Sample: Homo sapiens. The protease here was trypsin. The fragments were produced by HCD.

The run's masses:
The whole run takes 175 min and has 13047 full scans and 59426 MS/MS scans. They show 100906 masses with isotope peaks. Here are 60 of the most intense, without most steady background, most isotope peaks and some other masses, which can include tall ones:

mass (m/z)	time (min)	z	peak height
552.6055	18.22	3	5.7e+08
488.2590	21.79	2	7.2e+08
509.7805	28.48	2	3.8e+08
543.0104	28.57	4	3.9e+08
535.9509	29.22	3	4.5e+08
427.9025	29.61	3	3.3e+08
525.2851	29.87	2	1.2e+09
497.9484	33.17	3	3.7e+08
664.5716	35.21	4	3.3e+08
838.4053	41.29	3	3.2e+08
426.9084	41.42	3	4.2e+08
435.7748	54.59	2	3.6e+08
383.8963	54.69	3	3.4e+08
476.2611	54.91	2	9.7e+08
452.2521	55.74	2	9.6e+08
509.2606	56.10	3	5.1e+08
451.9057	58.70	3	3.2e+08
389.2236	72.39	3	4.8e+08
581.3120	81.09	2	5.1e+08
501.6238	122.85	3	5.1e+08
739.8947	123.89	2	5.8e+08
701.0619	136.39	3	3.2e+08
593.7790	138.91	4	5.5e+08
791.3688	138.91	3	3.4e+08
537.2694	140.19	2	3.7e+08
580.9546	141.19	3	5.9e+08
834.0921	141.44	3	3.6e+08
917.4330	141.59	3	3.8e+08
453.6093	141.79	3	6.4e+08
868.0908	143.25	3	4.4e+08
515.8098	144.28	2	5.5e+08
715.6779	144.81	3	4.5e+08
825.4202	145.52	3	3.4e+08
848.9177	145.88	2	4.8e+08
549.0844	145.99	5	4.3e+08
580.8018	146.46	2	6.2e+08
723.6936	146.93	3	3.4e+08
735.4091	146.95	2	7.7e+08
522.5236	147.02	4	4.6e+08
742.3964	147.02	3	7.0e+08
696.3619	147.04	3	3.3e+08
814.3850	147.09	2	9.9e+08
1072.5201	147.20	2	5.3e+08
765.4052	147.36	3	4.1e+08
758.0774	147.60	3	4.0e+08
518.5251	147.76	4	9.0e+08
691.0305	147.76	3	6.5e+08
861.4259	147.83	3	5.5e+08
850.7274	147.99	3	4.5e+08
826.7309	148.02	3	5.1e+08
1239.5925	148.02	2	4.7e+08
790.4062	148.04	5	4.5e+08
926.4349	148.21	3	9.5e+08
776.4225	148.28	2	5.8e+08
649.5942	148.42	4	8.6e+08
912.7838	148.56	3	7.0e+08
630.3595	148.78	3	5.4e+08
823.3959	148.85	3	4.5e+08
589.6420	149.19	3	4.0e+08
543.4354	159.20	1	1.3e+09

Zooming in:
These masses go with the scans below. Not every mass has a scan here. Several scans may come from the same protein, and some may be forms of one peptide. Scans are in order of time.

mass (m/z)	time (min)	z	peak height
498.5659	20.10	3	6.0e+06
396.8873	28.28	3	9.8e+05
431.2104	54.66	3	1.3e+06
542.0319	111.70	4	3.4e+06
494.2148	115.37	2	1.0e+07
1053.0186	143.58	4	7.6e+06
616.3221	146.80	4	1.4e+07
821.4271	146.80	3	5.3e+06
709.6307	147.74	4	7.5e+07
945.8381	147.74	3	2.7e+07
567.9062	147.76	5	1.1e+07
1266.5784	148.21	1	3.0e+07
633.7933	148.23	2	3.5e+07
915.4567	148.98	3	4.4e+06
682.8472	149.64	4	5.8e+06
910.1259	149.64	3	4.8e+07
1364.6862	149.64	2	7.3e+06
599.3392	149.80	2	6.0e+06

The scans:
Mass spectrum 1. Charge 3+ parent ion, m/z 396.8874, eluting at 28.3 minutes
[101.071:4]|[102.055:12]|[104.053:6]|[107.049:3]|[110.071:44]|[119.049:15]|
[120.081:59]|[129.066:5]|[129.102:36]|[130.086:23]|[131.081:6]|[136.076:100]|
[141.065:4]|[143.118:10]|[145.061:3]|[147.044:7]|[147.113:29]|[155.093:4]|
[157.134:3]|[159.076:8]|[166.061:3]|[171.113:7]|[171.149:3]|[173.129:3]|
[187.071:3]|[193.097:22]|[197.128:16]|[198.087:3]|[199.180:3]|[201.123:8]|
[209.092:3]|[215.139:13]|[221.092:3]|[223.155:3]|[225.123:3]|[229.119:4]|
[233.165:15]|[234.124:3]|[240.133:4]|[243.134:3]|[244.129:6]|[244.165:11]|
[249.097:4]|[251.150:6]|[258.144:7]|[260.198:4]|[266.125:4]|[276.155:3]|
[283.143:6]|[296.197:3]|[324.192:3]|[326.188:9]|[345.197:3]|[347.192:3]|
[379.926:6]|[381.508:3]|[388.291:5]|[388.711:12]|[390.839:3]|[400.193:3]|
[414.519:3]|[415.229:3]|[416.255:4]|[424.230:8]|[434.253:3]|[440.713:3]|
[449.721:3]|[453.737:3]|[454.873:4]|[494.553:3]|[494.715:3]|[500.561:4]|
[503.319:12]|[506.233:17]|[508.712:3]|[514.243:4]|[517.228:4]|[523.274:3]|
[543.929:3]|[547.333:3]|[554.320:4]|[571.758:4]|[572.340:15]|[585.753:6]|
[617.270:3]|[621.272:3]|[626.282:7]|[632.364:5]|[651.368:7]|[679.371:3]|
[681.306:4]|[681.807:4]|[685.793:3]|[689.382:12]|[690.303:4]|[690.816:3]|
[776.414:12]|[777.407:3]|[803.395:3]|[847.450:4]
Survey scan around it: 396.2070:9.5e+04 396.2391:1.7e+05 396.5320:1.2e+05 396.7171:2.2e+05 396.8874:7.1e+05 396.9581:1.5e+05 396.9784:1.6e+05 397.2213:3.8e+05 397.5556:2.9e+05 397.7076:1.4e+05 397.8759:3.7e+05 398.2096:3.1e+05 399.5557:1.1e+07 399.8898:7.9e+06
Marked peaks: 102.055 a1 | 129.102 y1-H2O | 130.086 y1-NH3 | 147.113 y1 | 215.139 a2 | 225.123 b2-H2O | 240.133 internal VAS-H2O | 243.134 b2 | 258.144 internal VAS | 260.198 y2 | 324.192 b3-H2O | 345.197 y6++ | 388.291 y3 | 388.711 y7++ | 415.229 y8-H2O++ | 424.230 y8++ | 503.319 y4 | 632.364 y5 | 689.382 y6 | 776.414 y7 | 847.450 y8
Sequence: ELVASGEN[Deamidated]KIK
Probability correct: 0.99
Alternatives: none found

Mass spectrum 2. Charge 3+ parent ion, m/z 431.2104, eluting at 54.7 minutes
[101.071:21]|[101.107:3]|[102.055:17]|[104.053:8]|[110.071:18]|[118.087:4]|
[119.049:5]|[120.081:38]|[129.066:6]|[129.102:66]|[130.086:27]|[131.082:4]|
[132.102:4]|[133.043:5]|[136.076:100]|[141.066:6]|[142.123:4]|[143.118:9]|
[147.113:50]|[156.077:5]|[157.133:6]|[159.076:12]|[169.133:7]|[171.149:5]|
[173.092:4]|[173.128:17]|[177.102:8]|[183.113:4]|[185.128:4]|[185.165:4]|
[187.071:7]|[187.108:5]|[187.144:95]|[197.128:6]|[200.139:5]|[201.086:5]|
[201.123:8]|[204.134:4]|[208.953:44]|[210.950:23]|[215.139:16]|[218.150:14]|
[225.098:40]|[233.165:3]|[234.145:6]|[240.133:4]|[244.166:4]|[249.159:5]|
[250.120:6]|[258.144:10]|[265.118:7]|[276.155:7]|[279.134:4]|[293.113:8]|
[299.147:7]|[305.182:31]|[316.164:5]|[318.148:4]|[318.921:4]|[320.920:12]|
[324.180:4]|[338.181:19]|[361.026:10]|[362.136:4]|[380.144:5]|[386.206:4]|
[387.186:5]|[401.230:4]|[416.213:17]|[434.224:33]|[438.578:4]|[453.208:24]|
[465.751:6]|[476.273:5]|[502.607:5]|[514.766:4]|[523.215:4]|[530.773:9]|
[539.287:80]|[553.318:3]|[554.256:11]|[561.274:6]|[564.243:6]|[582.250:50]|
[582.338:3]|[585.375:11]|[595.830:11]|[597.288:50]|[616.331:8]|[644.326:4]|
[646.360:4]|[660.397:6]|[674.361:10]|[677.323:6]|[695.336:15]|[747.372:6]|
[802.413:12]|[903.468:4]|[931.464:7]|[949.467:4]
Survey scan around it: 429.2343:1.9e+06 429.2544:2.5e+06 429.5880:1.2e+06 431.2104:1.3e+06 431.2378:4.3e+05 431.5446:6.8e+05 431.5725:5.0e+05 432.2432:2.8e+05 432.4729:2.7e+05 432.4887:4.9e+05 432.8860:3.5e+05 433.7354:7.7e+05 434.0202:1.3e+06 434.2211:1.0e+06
Marked peaks: 101.107 imm. K | 102.055 imm. E | 110.071 imm. H | 129.102 y1-H2O | 130.086 y1-NH3 | 136.076 imm. Y | 147.113 y1 | 200.139 y2-H2O | 201.123 y2-NH3 | 218.150 y2 | 225.098 b2 | 299.147 y5++ | 305.182 y3 | 338.181 b3 | 362.136 internal YES-H2O | 380.144 internal YES | 416.213 y4-H2O | 434.224 y4 | 453.208 b4 | 554.256 a5 | 564.243 b5-H2O | 582.250 b5 | 597.288 y5 | 677.323 b6-H2O | 695.336 b6
Sequence: SHIDELYESAK
Probability correct: 0.99
Alternatives: none found

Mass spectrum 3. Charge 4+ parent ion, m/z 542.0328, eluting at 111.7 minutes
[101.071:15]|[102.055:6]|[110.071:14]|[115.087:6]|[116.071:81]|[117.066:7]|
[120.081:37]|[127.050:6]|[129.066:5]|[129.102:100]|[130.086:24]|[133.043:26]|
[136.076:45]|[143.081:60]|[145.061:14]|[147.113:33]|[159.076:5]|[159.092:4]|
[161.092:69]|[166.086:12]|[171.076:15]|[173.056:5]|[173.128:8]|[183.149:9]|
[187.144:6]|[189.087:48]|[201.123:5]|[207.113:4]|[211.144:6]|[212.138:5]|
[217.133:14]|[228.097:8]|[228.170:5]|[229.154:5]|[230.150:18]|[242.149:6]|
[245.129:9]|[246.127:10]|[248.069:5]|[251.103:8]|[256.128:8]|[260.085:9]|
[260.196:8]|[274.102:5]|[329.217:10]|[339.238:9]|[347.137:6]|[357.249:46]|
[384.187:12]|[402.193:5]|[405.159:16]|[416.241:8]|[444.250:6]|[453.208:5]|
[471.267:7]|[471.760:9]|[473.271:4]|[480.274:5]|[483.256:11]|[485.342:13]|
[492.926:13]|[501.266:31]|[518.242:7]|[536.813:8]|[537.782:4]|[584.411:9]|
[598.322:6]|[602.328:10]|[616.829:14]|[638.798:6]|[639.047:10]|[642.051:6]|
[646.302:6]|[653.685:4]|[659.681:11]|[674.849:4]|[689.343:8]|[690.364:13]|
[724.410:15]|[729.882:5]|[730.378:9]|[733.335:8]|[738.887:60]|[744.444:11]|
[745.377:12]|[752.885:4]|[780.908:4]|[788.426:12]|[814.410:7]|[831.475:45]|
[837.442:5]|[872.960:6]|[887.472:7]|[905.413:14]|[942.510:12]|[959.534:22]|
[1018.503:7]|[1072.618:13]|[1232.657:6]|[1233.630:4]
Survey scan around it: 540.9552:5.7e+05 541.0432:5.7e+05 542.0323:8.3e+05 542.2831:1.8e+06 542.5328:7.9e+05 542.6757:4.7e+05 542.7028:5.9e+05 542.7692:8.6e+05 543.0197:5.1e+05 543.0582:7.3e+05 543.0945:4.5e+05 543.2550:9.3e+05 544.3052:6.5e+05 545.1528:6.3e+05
Marked peaks: 101.071 imm. Q | 120.081 imm. F | 129.102 y1-H2O | 130.086 y1-NH3 | 133.043 imm. C(cam) | 145.061 internal GD-CO | 147.113 y1 | 159.076 internal TG | 161.092 a2 | 171.076 b2-H2O | 173.056 internal GD | 183.149 internal PL-CO | 189.087 b2 | 211.144 internal PL | 212.138 internal TK-H2O | 217.133 internal PF-CO | 228.097 b3-H2O | 228.170 internal KV | 230.150 internal TK | 242.149 internal LQ | 245.129 internal PF | 248.069 internal SC[Carbamidomethyl] | 260.196 y2 | 274.102 internal TGD | 329.217 internal TKV | 339.238 y3-H2O | 347.137 internal SC[Carbamidomethyl]V | 357.249 y3 | 405.159 internal PFC[Carbamidomethyl] | 416.241 y7++ | 471.267 y8-H2O++ | 471.760 y8-NH3++ | 480.274 y8++ | 485.342 y4 | 492.926 y12+++ | 518.242 internal PFC[Carbamidomethyl]L | 536.813 y9++ | 537.782 p-NH3++++ | 584.411 y5 | 602.328 y15+++ | 616.829 y10++ | 646.302 internal PFC[Carbamidomethyl]LQ | 659.681 y17+++ | 689.343 b7 | 690.364 y11++ | 729.882 y12-H2O++ | 730.378 y12-NH3++ | 733.335 internal PFC[Carbamidomethyl]LQS | 738.887 y12++ | 744.444 y6 | 788.426 y13++ | 831.475 y7 | 942.510 y8-NH3 | 959.534 y8 | 1072.618 y9 | 1232.657 y10
Sequence: STGDTKVPFC[Carbamidomethyl]LQSC[Carbamidomethyl]VKPLK
Probability correct: 0.99
Alternatives: none found

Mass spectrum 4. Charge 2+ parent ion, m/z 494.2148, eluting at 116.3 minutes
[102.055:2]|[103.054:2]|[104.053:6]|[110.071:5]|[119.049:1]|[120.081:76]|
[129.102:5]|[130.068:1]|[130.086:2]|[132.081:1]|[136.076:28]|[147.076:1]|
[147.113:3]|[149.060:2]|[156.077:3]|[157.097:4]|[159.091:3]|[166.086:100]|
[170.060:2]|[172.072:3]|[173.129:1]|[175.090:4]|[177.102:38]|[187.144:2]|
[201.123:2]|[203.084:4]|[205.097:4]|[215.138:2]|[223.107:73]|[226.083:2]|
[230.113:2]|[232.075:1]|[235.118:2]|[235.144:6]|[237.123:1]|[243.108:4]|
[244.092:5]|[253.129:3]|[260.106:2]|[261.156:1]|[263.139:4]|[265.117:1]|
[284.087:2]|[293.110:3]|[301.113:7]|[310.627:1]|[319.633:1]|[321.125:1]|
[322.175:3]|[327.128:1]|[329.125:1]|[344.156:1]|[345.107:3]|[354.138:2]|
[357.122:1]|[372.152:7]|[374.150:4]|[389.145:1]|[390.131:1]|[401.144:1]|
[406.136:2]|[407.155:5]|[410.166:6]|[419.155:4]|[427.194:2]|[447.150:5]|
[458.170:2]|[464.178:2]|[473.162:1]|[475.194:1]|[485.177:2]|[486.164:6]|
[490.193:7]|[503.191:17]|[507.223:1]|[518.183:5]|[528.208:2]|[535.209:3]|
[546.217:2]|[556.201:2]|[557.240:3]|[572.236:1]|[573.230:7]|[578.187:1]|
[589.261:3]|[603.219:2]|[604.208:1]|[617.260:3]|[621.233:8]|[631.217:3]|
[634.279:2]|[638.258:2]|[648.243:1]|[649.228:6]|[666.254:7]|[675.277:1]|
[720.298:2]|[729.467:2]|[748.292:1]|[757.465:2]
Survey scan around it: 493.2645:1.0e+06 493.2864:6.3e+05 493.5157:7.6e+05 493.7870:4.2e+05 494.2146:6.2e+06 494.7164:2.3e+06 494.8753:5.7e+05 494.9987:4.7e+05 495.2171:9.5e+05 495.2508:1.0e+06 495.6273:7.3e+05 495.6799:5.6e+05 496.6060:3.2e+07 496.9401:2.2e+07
Marked peaks: 102.055 imm. E | 104.053 imm. M | 120.081 imm. F | 129.102 internal VG-CO | 136.076 imm. Y | 157.097 internal VG | 166.086 y1 | 172.072 internal GN | 175.090 a2 | 203.084 b2 | 205.097 y2-H2O | 223.107 y2 | 226.083 internal NE-H2O | 235.144 internal YV-CO | 243.108 internal AGN | 244.092 internal NE | 260.106 b3 | 263.139 internal YV | 265.117 internal EY-CO | 293.110 internal EY | 301.113 internal GNE | 322.175 y3 | 357.122 b4-NH3 | 372.152 internal AGNE | 374.150 b4 | 389.145 internal NEY-H2O | 407.155 internal NEY | 464.178 internal GNEY | 475.194 a5 | 485.177 b5-H2O | 486.164 b5-NH3 | 503.191 b5 | 638.258 a6 | 648.243 b6-H2O | 649.228 b6-NH3 | 666.254 b6 | 748.292 b7-NH3
Sequence: MAGNEYVGF
Probability correct: 0.99
Alternatives: none found

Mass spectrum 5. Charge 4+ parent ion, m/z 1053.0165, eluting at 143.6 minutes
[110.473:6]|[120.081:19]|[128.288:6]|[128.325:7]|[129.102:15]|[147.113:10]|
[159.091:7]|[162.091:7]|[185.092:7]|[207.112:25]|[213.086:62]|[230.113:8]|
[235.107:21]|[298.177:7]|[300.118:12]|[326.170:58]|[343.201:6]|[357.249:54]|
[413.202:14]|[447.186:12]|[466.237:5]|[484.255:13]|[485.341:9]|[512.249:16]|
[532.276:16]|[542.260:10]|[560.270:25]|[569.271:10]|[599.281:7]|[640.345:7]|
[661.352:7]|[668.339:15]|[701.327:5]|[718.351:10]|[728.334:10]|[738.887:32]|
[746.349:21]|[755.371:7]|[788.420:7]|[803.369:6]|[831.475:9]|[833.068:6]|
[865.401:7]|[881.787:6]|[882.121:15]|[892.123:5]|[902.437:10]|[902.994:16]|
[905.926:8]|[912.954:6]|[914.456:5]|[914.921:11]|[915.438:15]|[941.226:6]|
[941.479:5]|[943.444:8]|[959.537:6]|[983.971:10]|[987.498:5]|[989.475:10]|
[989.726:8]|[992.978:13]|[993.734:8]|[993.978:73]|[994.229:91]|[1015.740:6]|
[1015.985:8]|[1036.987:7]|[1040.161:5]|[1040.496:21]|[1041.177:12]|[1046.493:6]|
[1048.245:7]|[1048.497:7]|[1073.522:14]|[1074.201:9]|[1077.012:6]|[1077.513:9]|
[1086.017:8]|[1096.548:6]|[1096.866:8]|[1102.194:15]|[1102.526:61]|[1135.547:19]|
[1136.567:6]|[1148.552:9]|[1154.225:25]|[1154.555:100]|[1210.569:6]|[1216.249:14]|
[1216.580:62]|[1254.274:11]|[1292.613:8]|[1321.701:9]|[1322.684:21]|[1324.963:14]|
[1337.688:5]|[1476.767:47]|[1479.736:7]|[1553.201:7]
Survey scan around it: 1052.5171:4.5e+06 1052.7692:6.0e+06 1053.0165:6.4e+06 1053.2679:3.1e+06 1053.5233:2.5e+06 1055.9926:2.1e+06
Marked peaks: 120.081 imm. F | 129.102 y1-H2O | 147.113 y1 | 159.091 imm. W | 207.112 a2 | 235.107 b2 | 300.118 internal SPD | 326.170 internal PDL | 357.249 y3 | 413.202 internal SPDL | 447.186 b4 | 485.341 y4 | 512.249 internal PDLW | 532.276 a5 | 542.260 b5-H2O | 560.270 b5 | 569.271 internal PDLWG | 668.339 internal PDLWGV | 718.351 a6 | 728.334 b6-H2O | 738.887 y12++ | 746.349 b6 | 788.420 y13++ | 803.369 b7 | 831.475 y7 | 881.787 y23+++ | 882.121 y23+++ isotope | 902.437 b8 | 902.994 y15++ | 959.537 y8 | 989.475 b9 | 1476.767 y12 | 1479.736 y26++
Sequence: FSPDLWGVSVC[Carbamidomethyl]TVDGQRHSTGDTKVPFC[Carbamidomethyl]LQSC[Carbamidomethyl]VKPLK as its M+3 isotope
Probability correct: 0.50
Alternatives: FSPDLWGVSVC[Carbamidomethyl]TVDGQ[Deamidated]RHSTGDTKVPFC[Carbamidomethyl]LQSC[Carbamidomethyl]VKPLK as its M+2 isotope [0.45]
The extra dalton could be deamidation or an isotope peak.

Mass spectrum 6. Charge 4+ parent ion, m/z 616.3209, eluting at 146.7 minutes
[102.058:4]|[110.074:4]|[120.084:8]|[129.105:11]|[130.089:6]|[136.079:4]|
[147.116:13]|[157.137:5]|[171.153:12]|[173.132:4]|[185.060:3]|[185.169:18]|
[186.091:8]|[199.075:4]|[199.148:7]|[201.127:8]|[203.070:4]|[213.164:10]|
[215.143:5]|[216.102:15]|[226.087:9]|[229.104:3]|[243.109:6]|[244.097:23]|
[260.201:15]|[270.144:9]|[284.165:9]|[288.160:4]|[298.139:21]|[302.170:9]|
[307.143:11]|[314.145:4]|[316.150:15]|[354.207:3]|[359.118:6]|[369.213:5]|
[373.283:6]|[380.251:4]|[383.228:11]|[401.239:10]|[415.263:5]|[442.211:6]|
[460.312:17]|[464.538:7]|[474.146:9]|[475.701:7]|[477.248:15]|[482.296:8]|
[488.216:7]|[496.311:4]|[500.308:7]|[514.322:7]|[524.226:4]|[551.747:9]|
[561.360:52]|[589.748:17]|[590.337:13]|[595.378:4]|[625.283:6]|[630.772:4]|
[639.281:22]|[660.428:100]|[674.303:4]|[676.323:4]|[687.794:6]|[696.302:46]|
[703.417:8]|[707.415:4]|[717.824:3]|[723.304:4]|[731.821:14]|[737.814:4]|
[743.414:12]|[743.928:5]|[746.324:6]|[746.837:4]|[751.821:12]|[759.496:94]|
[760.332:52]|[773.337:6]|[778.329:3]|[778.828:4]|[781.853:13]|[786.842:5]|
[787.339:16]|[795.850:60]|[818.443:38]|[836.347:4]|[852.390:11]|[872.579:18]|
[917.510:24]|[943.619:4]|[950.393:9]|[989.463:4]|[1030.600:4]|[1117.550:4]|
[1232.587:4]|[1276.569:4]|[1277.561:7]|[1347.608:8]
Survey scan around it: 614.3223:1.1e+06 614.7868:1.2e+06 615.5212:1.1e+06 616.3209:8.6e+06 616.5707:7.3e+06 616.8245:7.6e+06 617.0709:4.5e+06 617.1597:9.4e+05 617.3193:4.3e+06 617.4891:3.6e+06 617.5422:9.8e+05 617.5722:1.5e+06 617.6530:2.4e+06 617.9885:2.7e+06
Marked peaks: 243.109 internal NAG | 302.170 internal TSL | 314.145 internal NAGA | 359.118 b3 | 373.283 y3 | 380.251 y7++ | 401.239 internal VTSL | 442.211 internal NPMV | 460.312 y4 | 464.538 b12+++ | 474.146 b4 | 475.701 b8++ | 488.216 b13+++ | 524.226 b9++ | 561.360 y5 | 589.748 b10++ | 630.772 b11-NH3++ | 639.281 b11++ | 660.428 y6 | 676.323 internal PHNPMV | 687.794 b12-NH3++ | 696.302 b12++ | 723.304 b13-NH3++ | 731.821 b13++ | 751.821 b14-NH3++ | 759.496 y7 | 760.332 b14++ | 786.842 b15-H2O++ | 787.339 b15-NH3++ | 795.850 b15++ | 836.347 b7 | 852.390 b16++ | 872.579 y8 | 943.619 y9 | 950.393 b8 | 1277.561 b11
Sequence: NEDDKPHNPMVNAGAIVVTSLIK
Probability correct: 0.99
Alternatives: none found

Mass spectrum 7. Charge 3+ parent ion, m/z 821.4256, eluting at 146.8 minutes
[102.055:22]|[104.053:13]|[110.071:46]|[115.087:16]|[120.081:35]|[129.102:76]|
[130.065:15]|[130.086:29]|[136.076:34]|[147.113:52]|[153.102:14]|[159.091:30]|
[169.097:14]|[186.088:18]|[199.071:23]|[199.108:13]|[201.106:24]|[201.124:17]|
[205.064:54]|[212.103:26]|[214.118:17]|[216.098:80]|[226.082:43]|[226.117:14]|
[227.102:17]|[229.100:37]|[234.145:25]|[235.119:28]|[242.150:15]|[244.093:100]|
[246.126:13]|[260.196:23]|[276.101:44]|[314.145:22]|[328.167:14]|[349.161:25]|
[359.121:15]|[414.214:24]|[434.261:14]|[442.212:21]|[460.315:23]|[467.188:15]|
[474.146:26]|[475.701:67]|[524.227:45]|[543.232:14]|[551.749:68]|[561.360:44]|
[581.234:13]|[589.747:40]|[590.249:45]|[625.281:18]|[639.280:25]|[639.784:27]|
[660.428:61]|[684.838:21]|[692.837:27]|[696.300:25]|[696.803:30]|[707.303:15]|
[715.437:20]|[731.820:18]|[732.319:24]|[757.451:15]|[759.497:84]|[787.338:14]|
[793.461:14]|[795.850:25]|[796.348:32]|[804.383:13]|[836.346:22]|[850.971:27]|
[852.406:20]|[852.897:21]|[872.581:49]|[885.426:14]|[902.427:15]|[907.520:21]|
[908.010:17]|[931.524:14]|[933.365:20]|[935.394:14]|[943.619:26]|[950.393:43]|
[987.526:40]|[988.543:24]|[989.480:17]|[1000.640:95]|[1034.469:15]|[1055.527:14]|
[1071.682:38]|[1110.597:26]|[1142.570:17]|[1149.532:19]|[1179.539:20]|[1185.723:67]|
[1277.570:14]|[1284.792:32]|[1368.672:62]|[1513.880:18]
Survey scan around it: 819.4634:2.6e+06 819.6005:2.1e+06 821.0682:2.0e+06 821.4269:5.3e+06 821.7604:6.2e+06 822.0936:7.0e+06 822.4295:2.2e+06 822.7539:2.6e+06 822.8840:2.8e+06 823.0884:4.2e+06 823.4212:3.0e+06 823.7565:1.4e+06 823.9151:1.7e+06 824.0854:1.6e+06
The same neutral mass as scan 6, at another charge and at about the same time. Recurring here: that scan's b13++, b15++, y4, y5, y6, y7, y8 and y9.
Marked peaks: 102.055 imm. E | 104.053 imm. M | 110.071 imm. H | 129.102 y1-H2O | 130.086 y1-NH3 | 147.113 y1 | 186.088 internal NA | 201.106 internal PM-CO | 201.124 internal VT | 212.103 internal NP | 214.118 internal VN | 216.098 a2 | 226.082 b2-H2O | 229.100 internal PM | 235.119 internal PH | 242.150 internal GAI | 244.093 b2 | 260.196 y2 | 314.145 internal NAGA | 328.167 internal PMV | 349.161 internal PHN | 359.121 b3 | 442.212 internal NPMV | 460.315 y4 | 467.188 b8-NH3++ | 474.146 b4 | 475.701 b8++ | 524.227 b9++ | 561.360 y5 | 581.234 b10-NH3++ | 589.747 b10++ | 590.249 b10++ isotope | 639.280 b11++ | 639.784 b11++ isotope | 660.428 y6 | 696.300 b12++ | 696.803 b12++ isotope | 731.820 b13++ | 732.319 b13++ isotope | 759.497 y7 | 787.338 b15-NH3++ | 795.850 b15++ | 796.348 b15++ isotope | 836.346 b7 | 872.581 y8 | 933.365 b8-NH3 | 943.619 y9 | 950.393 b8 | 1000.640 y10 | 1071.682 y11 | 1185.723 y12 | 1277.570 b11 | 1284.792 y13
Sequence: NEDDKPHNPMVNAGAIVVTSLIK
Probability correct: 0.99
Alternatives: none found

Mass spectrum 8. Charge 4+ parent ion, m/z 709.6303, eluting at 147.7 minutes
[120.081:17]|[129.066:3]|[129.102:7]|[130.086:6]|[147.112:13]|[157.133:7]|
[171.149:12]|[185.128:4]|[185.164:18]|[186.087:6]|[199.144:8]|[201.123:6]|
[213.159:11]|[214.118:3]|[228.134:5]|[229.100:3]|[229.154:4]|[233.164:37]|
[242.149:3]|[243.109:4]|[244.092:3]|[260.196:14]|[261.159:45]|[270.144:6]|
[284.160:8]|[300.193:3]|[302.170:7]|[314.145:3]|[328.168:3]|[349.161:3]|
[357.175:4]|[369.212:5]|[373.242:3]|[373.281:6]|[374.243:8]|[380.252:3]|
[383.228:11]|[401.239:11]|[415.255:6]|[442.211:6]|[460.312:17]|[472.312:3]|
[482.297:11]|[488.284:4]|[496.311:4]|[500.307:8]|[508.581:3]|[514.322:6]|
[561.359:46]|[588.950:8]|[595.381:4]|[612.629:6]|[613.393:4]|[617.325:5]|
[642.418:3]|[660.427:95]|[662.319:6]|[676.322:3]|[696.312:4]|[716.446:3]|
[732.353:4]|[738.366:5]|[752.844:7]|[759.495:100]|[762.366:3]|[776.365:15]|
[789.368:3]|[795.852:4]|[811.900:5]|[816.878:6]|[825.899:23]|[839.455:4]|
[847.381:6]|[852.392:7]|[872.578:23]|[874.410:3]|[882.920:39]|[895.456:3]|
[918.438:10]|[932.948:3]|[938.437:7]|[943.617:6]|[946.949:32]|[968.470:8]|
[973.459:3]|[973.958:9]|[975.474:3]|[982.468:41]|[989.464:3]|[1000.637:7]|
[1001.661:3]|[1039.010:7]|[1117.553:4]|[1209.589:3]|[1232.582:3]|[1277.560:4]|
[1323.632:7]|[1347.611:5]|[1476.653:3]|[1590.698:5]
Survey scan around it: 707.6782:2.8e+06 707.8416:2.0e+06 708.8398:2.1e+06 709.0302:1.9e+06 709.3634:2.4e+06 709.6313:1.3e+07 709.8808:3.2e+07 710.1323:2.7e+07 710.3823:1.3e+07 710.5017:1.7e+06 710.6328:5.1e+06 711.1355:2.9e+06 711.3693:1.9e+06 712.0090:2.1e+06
Relative to scan 7, the neutral mass is about 373.24 Da heavier. The peaks in common include scan 7's y2, y4, y5, y6, y7, y8, y9 and y10. Shifted by that mass: that scan's b2 to 617.325 (b5 here), b3 to 732.353 (b6 here), b4 to 847.381 (b7 here), b7 to 1209.589 (b10 here), b8 to 1323.632 (b11 here).
Marked peaks: 120.081 imm. F | 129.066 internal AG | 129.102 y1-H2O | 130.086 y1-NH3 | 147.112 y1 | 157.133 internal AI-CO | 171.149 internal VV-CO | 185.128 internal AI | 185.164 internal IV-CO | 186.087 internal NA | 199.144 internal VV | 201.123 internal VT | 213.159 internal IV | 214.118 internal VN | 228.134 internal LN | 229.100 internal PM | 233.164 a2 | 242.149 internal GAI | 243.109 internal NAG | 244.092 internal NE | 260.196 y2 | 261.159 b2 | 284.160 internal TSL-H2O | 300.193 internal VVT | 302.170 internal TSL | 314.145 internal NAGA | 328.168 internal PMV | 349.161 internal PHN | 357.175 internal LNE | 373.281 y3 | 374.243 b3 | 380.252 y7++ | 401.239 internal VTSL | 415.255 internal TSLI | 442.211 internal NPMV | 460.312 y4 | 472.312 y9++ | 488.284 b4 | 561.359 y5 | 588.950 b15+++ | 612.629 b16+++ | 617.325 b5 | 642.418 y6-H2O | 660.427 y6 | 662.319 b11++ | 676.322 internal PHNPMV | 732.353 b6 | 759.495 y7 | 776.365 b13++ | 825.899 b14++ | 847.381 b7 | 872.578 y8 | 874.410 b15-NH3++ | 882.920 b15++ | 918.438 b16++ | 938.437 b17-NH3++ | 943.617 y9 | 946.949 b17++ | 973.459 b18-H2O++ | 973.958 b18-NH3++ | 975.474 b8 | 982.468 b18++ | 1000.637 y10 | 1039.010 b19++ | 1209.589 b10 | 1323.632 b11
Sequence: LFLNEDDKPHNPMVNAGAIVVTSLIK
Probability correct: 0.99
Alternatives: none found

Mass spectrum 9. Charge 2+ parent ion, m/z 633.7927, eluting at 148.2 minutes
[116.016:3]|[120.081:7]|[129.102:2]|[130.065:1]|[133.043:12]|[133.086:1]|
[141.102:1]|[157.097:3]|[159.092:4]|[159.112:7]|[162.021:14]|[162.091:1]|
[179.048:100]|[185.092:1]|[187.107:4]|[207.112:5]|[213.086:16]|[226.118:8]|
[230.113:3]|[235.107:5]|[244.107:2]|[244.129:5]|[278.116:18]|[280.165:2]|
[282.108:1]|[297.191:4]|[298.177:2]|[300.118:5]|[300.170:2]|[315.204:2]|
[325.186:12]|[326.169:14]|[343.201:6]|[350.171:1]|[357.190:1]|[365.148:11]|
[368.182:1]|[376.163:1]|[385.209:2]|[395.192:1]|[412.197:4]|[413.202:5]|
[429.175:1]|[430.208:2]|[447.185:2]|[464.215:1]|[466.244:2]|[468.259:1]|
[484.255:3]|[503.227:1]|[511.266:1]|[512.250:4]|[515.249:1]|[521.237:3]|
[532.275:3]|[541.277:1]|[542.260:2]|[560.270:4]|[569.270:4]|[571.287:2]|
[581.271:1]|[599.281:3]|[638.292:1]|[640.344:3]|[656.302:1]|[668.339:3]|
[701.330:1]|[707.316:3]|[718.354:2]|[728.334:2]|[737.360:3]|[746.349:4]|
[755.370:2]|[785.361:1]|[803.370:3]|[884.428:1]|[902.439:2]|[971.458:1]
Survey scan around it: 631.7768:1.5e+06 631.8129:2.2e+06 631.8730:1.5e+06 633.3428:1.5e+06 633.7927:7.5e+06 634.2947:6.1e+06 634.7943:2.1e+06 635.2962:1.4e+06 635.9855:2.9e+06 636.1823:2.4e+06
Marked peaks: 120.081 imm. F | 129.102 internal GV-CO | 133.043 imm. C(cam) | 157.097 internal GV | 159.092 imm. W | 159.112 internal VS-CO | 179.048 y1 | 185.092 internal SP | 187.107 internal VS | 207.112 a2 | 213.086 internal PD | 226.118 internal GVS-H2O | 235.107 b2 | 244.107 internal WG | 244.129 internal GVS | 278.116 y2 | 282.108 internal SPD-H2O | 300.118 internal SPD | 300.170 internal LW | 326.169 internal PDL | 357.190 internal LWG | 365.148 y3 | 413.202 internal SPDL | 429.175 b4-H2O | 430.208 internal WGVS | 447.185 b4 | 464.215 y4 | 503.227 y5-H2O | 512.250 internal PDLW | 521.237 y5 | 532.275 a5 | 542.260 b5-H2O | 560.270 b5 | 569.270 internal PDLWG | 668.339 internal PDLWGV | 707.316 y6 | 718.354 a6 | 728.334 b6-H2O | 746.349 b6 | 785.361 b7-H2O | 803.370 b7 | 884.428 b8-H2O | 902.439 b8 | 971.458 b9-H2O
Sequence: FSPDLWGVSVC[Carbamidomethyl]
Probability correct: 0.99
Alternatives: none found

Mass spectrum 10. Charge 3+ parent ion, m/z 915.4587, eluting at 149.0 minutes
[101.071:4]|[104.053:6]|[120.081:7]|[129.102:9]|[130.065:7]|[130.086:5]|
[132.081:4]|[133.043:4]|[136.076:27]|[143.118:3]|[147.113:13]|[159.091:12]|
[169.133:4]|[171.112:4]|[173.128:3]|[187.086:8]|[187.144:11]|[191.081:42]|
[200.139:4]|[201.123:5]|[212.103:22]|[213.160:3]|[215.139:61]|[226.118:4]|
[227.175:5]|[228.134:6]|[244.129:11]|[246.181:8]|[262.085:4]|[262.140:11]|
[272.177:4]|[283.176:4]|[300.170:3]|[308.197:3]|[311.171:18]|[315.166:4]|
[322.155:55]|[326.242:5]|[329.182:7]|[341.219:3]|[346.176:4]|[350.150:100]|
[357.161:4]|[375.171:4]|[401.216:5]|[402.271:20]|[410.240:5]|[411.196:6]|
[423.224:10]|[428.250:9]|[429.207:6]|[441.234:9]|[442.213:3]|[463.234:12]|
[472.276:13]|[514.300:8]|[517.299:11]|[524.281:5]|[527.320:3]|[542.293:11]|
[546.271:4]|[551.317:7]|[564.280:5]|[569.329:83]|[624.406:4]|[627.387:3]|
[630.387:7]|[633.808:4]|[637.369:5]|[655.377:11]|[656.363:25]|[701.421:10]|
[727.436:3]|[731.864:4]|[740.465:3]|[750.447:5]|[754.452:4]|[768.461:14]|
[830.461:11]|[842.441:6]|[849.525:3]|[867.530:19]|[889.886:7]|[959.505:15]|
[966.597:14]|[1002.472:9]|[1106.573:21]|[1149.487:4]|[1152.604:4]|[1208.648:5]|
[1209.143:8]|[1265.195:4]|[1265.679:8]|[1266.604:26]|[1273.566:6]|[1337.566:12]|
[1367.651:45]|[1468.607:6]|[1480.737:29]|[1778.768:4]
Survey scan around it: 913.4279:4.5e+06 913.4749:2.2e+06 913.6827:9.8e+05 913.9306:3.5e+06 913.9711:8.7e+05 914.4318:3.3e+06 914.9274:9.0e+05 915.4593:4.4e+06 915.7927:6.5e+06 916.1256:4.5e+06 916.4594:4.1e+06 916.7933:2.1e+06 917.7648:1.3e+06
Marked peaks: 104.053 imm. M | 129.102 y1-H2O | 130.086 y1-NH3 | 133.043 imm. C(cam) | 147.113 y1 | 159.091 imm. W | 226.118 b3-H2O | 228.134 internal GVA | 244.129 b3 | 262.140 y2 | 308.197 internal PPL | 311.171 internal VPN | 315.166 b4 | 326.242 internal LLV | 341.219 internal GGIL | 401.216 a6 | 410.240 internal VVPN | 411.196 b6-H2O | 423.224 internal PPLD | 429.207 b6 | 442.213 internal PNVM | 472.276 y4 | 514.300 a7 | 524.281 b7-H2O | 542.293 b7 | 551.317 y5-H2O | 569.329 y5 | 637.369 b8-H2O | 655.377 b8 | 656.363 y6 | 740.465 a9 | 750.447 b9-H2O | 768.461 b9 | 842.441 y7 | 849.525 b10-H2O | 867.530 b10 | 889.886 y15++ | 966.597 b11 | 1002.472 y8 | 1273.566 y11-CH4SO | 1337.566 y11 | 1468.607 y12 | 1778.768 y15
Sequence: SGVAGGILLVVPNVMGMM[Oxidation]C[Carbamidomethyl]WSPPLDK
Probability correct: 0.85
Alternatives: SGVAGGILLVVPNVMGM[Oxidation]MC[Carbamidomethyl]WSPPLDK [0.10]
The site of the modification is ambiguous.

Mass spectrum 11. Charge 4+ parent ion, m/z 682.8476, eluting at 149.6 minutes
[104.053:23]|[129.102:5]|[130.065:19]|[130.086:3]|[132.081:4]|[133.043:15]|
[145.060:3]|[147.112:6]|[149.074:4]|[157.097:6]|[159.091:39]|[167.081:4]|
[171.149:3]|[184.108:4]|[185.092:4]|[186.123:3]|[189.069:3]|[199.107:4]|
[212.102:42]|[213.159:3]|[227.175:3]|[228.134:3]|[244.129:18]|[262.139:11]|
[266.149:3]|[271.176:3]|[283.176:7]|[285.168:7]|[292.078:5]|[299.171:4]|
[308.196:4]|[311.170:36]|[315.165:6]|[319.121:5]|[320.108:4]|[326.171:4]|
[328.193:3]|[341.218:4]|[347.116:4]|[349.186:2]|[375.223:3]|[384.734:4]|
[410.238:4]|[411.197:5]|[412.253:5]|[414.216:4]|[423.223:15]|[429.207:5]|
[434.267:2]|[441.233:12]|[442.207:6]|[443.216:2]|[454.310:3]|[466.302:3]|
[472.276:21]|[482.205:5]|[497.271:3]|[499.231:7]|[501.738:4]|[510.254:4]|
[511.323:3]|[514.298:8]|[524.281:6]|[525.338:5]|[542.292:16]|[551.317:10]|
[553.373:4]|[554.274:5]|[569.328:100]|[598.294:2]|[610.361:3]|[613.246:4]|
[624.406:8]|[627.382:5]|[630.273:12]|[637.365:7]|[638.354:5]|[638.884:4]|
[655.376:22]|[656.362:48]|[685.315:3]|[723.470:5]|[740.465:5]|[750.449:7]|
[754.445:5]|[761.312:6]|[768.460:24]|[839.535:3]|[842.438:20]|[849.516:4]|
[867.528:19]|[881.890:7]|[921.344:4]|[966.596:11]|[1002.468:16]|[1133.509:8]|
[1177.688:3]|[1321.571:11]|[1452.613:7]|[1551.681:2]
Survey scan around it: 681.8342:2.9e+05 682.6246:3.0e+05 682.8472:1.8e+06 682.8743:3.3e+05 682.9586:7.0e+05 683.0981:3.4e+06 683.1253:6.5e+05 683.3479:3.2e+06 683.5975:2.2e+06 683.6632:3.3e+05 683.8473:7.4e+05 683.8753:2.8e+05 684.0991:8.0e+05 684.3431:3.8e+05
Against scan 10, this peptide measures about 15.99 Da lighter. Recurring here: scan 10's b11, y1, y2, y4, y5, y6, y7 and y8. Shifted by that mass, divided by the ion's charge: that scan's y11 to 1321.571, y12 to 1452.613, y15++ to 881.890.
Marked peaks: 104.053 imm. M | 129.102 y1-H2O | 130.086 y1-NH3 | 133.043 imm. C(cam) | 145.060 b2 | 147.112 y1 | 157.097 internal GV | 159.091 imm. W | 167.081 internal SP-H2O | 184.108 internal PN-CO | 185.092 internal SP | 189.069 internal MG | 212.102 internal PN | 213.159 internal LV | 227.175 internal IL | 228.134 internal GVA | 244.129 b3 | 262.139 y2 | 285.168 y5++ | 292.078 internal MC[Carbamidomethyl] | 299.171 internal AGGI | 308.196 internal PPL | 311.170 internal VPN | 315.165 b4 | 319.121 internal C[Carbamidomethyl]W-CO | 320.108 internal MGM | 326.171 internal PLD | 341.218 internal GGIL | 347.116 internal C[Carbamidomethyl]W | 375.223 y3 | 410.238 internal VVPN | 411.197 b6-H2O | 423.223 internal PPLD | 429.207 b6 | 472.276 y4 | 499.231 internal PNVMG | 501.738 y8++ | 514.298 a7 | 524.281 b7-H2O | 542.292 b7 | 551.317 y5-H2O | 569.328 y5 | 627.382 a8 | 630.273 internal PNVMGM | 637.365 b8-H2O | 638.354 y6-H2O | 655.376 b8 | 656.362 y6 | 740.465 a9 | 750.449 b9-H2O | 768.460 b9 | 839.535 a10 | 842.438 y7 | 849.516 b10-H2O | 867.528 b10 | 881.890 y15++ | 966.596 b11 | 1002.468 y8 | 1133.509 y9 | 1177.688 b13 | 1321.571 y11 | 1452.613 y12 | 1551.681 y13
Sequence: SGVAGGILLVVPNVMGMMC[Carbamidomethyl]WSPPLDK
Probability correct: 0.99
Alternatives: none found

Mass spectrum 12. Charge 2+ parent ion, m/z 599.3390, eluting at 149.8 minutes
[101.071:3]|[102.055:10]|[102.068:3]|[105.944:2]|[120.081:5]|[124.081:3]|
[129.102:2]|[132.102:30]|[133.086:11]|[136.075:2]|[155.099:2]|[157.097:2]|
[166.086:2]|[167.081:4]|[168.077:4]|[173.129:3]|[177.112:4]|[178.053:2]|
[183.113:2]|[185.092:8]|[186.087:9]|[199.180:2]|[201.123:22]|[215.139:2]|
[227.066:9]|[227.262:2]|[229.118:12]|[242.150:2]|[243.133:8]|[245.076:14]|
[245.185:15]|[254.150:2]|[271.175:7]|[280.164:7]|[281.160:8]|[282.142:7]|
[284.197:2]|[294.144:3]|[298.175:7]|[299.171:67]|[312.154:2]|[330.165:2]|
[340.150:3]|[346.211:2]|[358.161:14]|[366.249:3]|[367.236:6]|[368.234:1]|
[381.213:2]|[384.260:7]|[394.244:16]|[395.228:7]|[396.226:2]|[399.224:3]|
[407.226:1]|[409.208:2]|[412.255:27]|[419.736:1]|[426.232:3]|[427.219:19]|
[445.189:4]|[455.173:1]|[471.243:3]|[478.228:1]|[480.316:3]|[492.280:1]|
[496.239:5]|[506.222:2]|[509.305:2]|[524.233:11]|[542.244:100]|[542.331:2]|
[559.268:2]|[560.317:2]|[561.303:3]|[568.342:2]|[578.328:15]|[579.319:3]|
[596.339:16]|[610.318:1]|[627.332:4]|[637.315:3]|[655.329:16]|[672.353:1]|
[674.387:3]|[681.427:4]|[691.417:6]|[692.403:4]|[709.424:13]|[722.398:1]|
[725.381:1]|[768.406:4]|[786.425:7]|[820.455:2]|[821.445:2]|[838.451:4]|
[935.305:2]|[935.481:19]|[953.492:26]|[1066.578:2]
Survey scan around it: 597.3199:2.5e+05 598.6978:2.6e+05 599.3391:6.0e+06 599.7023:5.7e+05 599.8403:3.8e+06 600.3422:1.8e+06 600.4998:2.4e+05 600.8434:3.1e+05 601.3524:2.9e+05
Marked peaks: 101.071 a1 | 102.055 imm. E | 132.102 y1 | 157.097 internal PS-CO | 167.081 internal PS-H2O | 168.077 b2-H2O | 173.129 internal SL-CO | 183.113 internal SL-H2O | 185.092 internal PS | 186.087 b2 | 201.123 internal SL | 215.139 internal LE-CO | 227.066 internal ED-H2O | 229.118 internal DL | 243.133 internal LE | 245.076 internal ED | 245.185 y2 | 271.175 a3 | 280.164 internal LPS-H2O | 281.160 b3-H2O | 282.142 b3-NH3 | 284.197 internal GLL | 298.175 internal LPS | 299.171 b3 | 312.154 internal SLE-H2O | 330.165 internal SLE | 340.150 internal LED-H2O | 358.161 internal LED | 384.260 a4 | 394.244 b4-H2O | 395.228 b4-NH3 | 412.255 b4 | 427.219 internal PSLE | 445.189 internal SLED | 471.243 y4-H2O | 492.280 b5-NH3 | 509.305 b5 | 542.244 internal PSLED | 568.342 a6 | 578.328 b6-H2O | 596.339 b6 | 655.329 internal PSLEDL | 681.427 a7 | 691.417 b7-H2O | 709.424 b7 | 768.406 y7-H2O | 786.425 y7 | 820.455 b8-H2O | 821.445 b8-NH3 | 935.481 b9-H2O | 953.492 b9 | 1066.578 b10
Sequence: QGLLPSLEDLL
Probability correct: 0.99
Alternatives: none found

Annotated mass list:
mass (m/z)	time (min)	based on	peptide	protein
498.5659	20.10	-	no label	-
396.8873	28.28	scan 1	ELVASGEN[Deamidated]KIK	GLS
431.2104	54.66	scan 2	SHIDELYESAK	GLS
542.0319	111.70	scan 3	STGDTKVPFC[Carbamidomethyl]LQSC[Carbamidomethyl]VKPLK	GLS
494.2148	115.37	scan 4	MAGNEYVGF	GLS
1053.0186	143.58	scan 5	FSPDLWGVSVC[Carbamidomethyl]TVDGQRHSTGDTKVPFC[Carbamidomethyl]LQSC[Carbamidomethyl]VKPLK as its M+3 isotope (uncertain)	GLS
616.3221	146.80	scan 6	NEDDKPHNPMVNAGAIVVTSLIK	GLS
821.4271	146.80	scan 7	NEDDKPHNPMVNAGAIVVTSLIK	GLS
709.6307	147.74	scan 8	LFLNEDDKPHNPMVNAGAIVVTSLIK	GLS
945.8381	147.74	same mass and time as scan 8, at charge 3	LFLNEDDKPHNPMVNAGAIVVTSLIK	GLS
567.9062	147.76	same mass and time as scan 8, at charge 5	LFLNEDDKPHNPMVNAGAIVVTSLIK	GLS
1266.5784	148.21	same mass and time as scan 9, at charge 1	FSPDLWGVSVC[Carbamidomethyl]	GLS
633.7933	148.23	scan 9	FSPDLWGVSVC[Carbamidomethyl]	GLS
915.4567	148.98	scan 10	SGVAGGILLVVPNVMGMM[Oxidation]C[Carbamidomethyl]WSPPLDK (site uncertain)	GLS
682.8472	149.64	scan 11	SGVAGGILLVVPNVMGMMC[Carbamidomethyl]WSPPLDK	GLS
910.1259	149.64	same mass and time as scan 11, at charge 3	SGVAGGILLVVPNVMGMMC[Carbamidomethyl]WSPPLDK	GLS
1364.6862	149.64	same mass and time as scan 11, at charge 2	SGVAGGILLVVPNVMGMMC[Carbamidomethyl]WSPPLDK	GLS
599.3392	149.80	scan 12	QGLLPSLEDLL	GLS

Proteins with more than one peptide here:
- Scans 1, 2, 3, 4, 5, 6, 7, 8, 9, 10, 11 and 12: 10 peptides of Glutaminase kidney isoform, mitochondrial (GLS, O94925). These scans cover residues 122-143, 229-239, 256-292, 321-346, 365-373 and 482-507 of its 669 residues.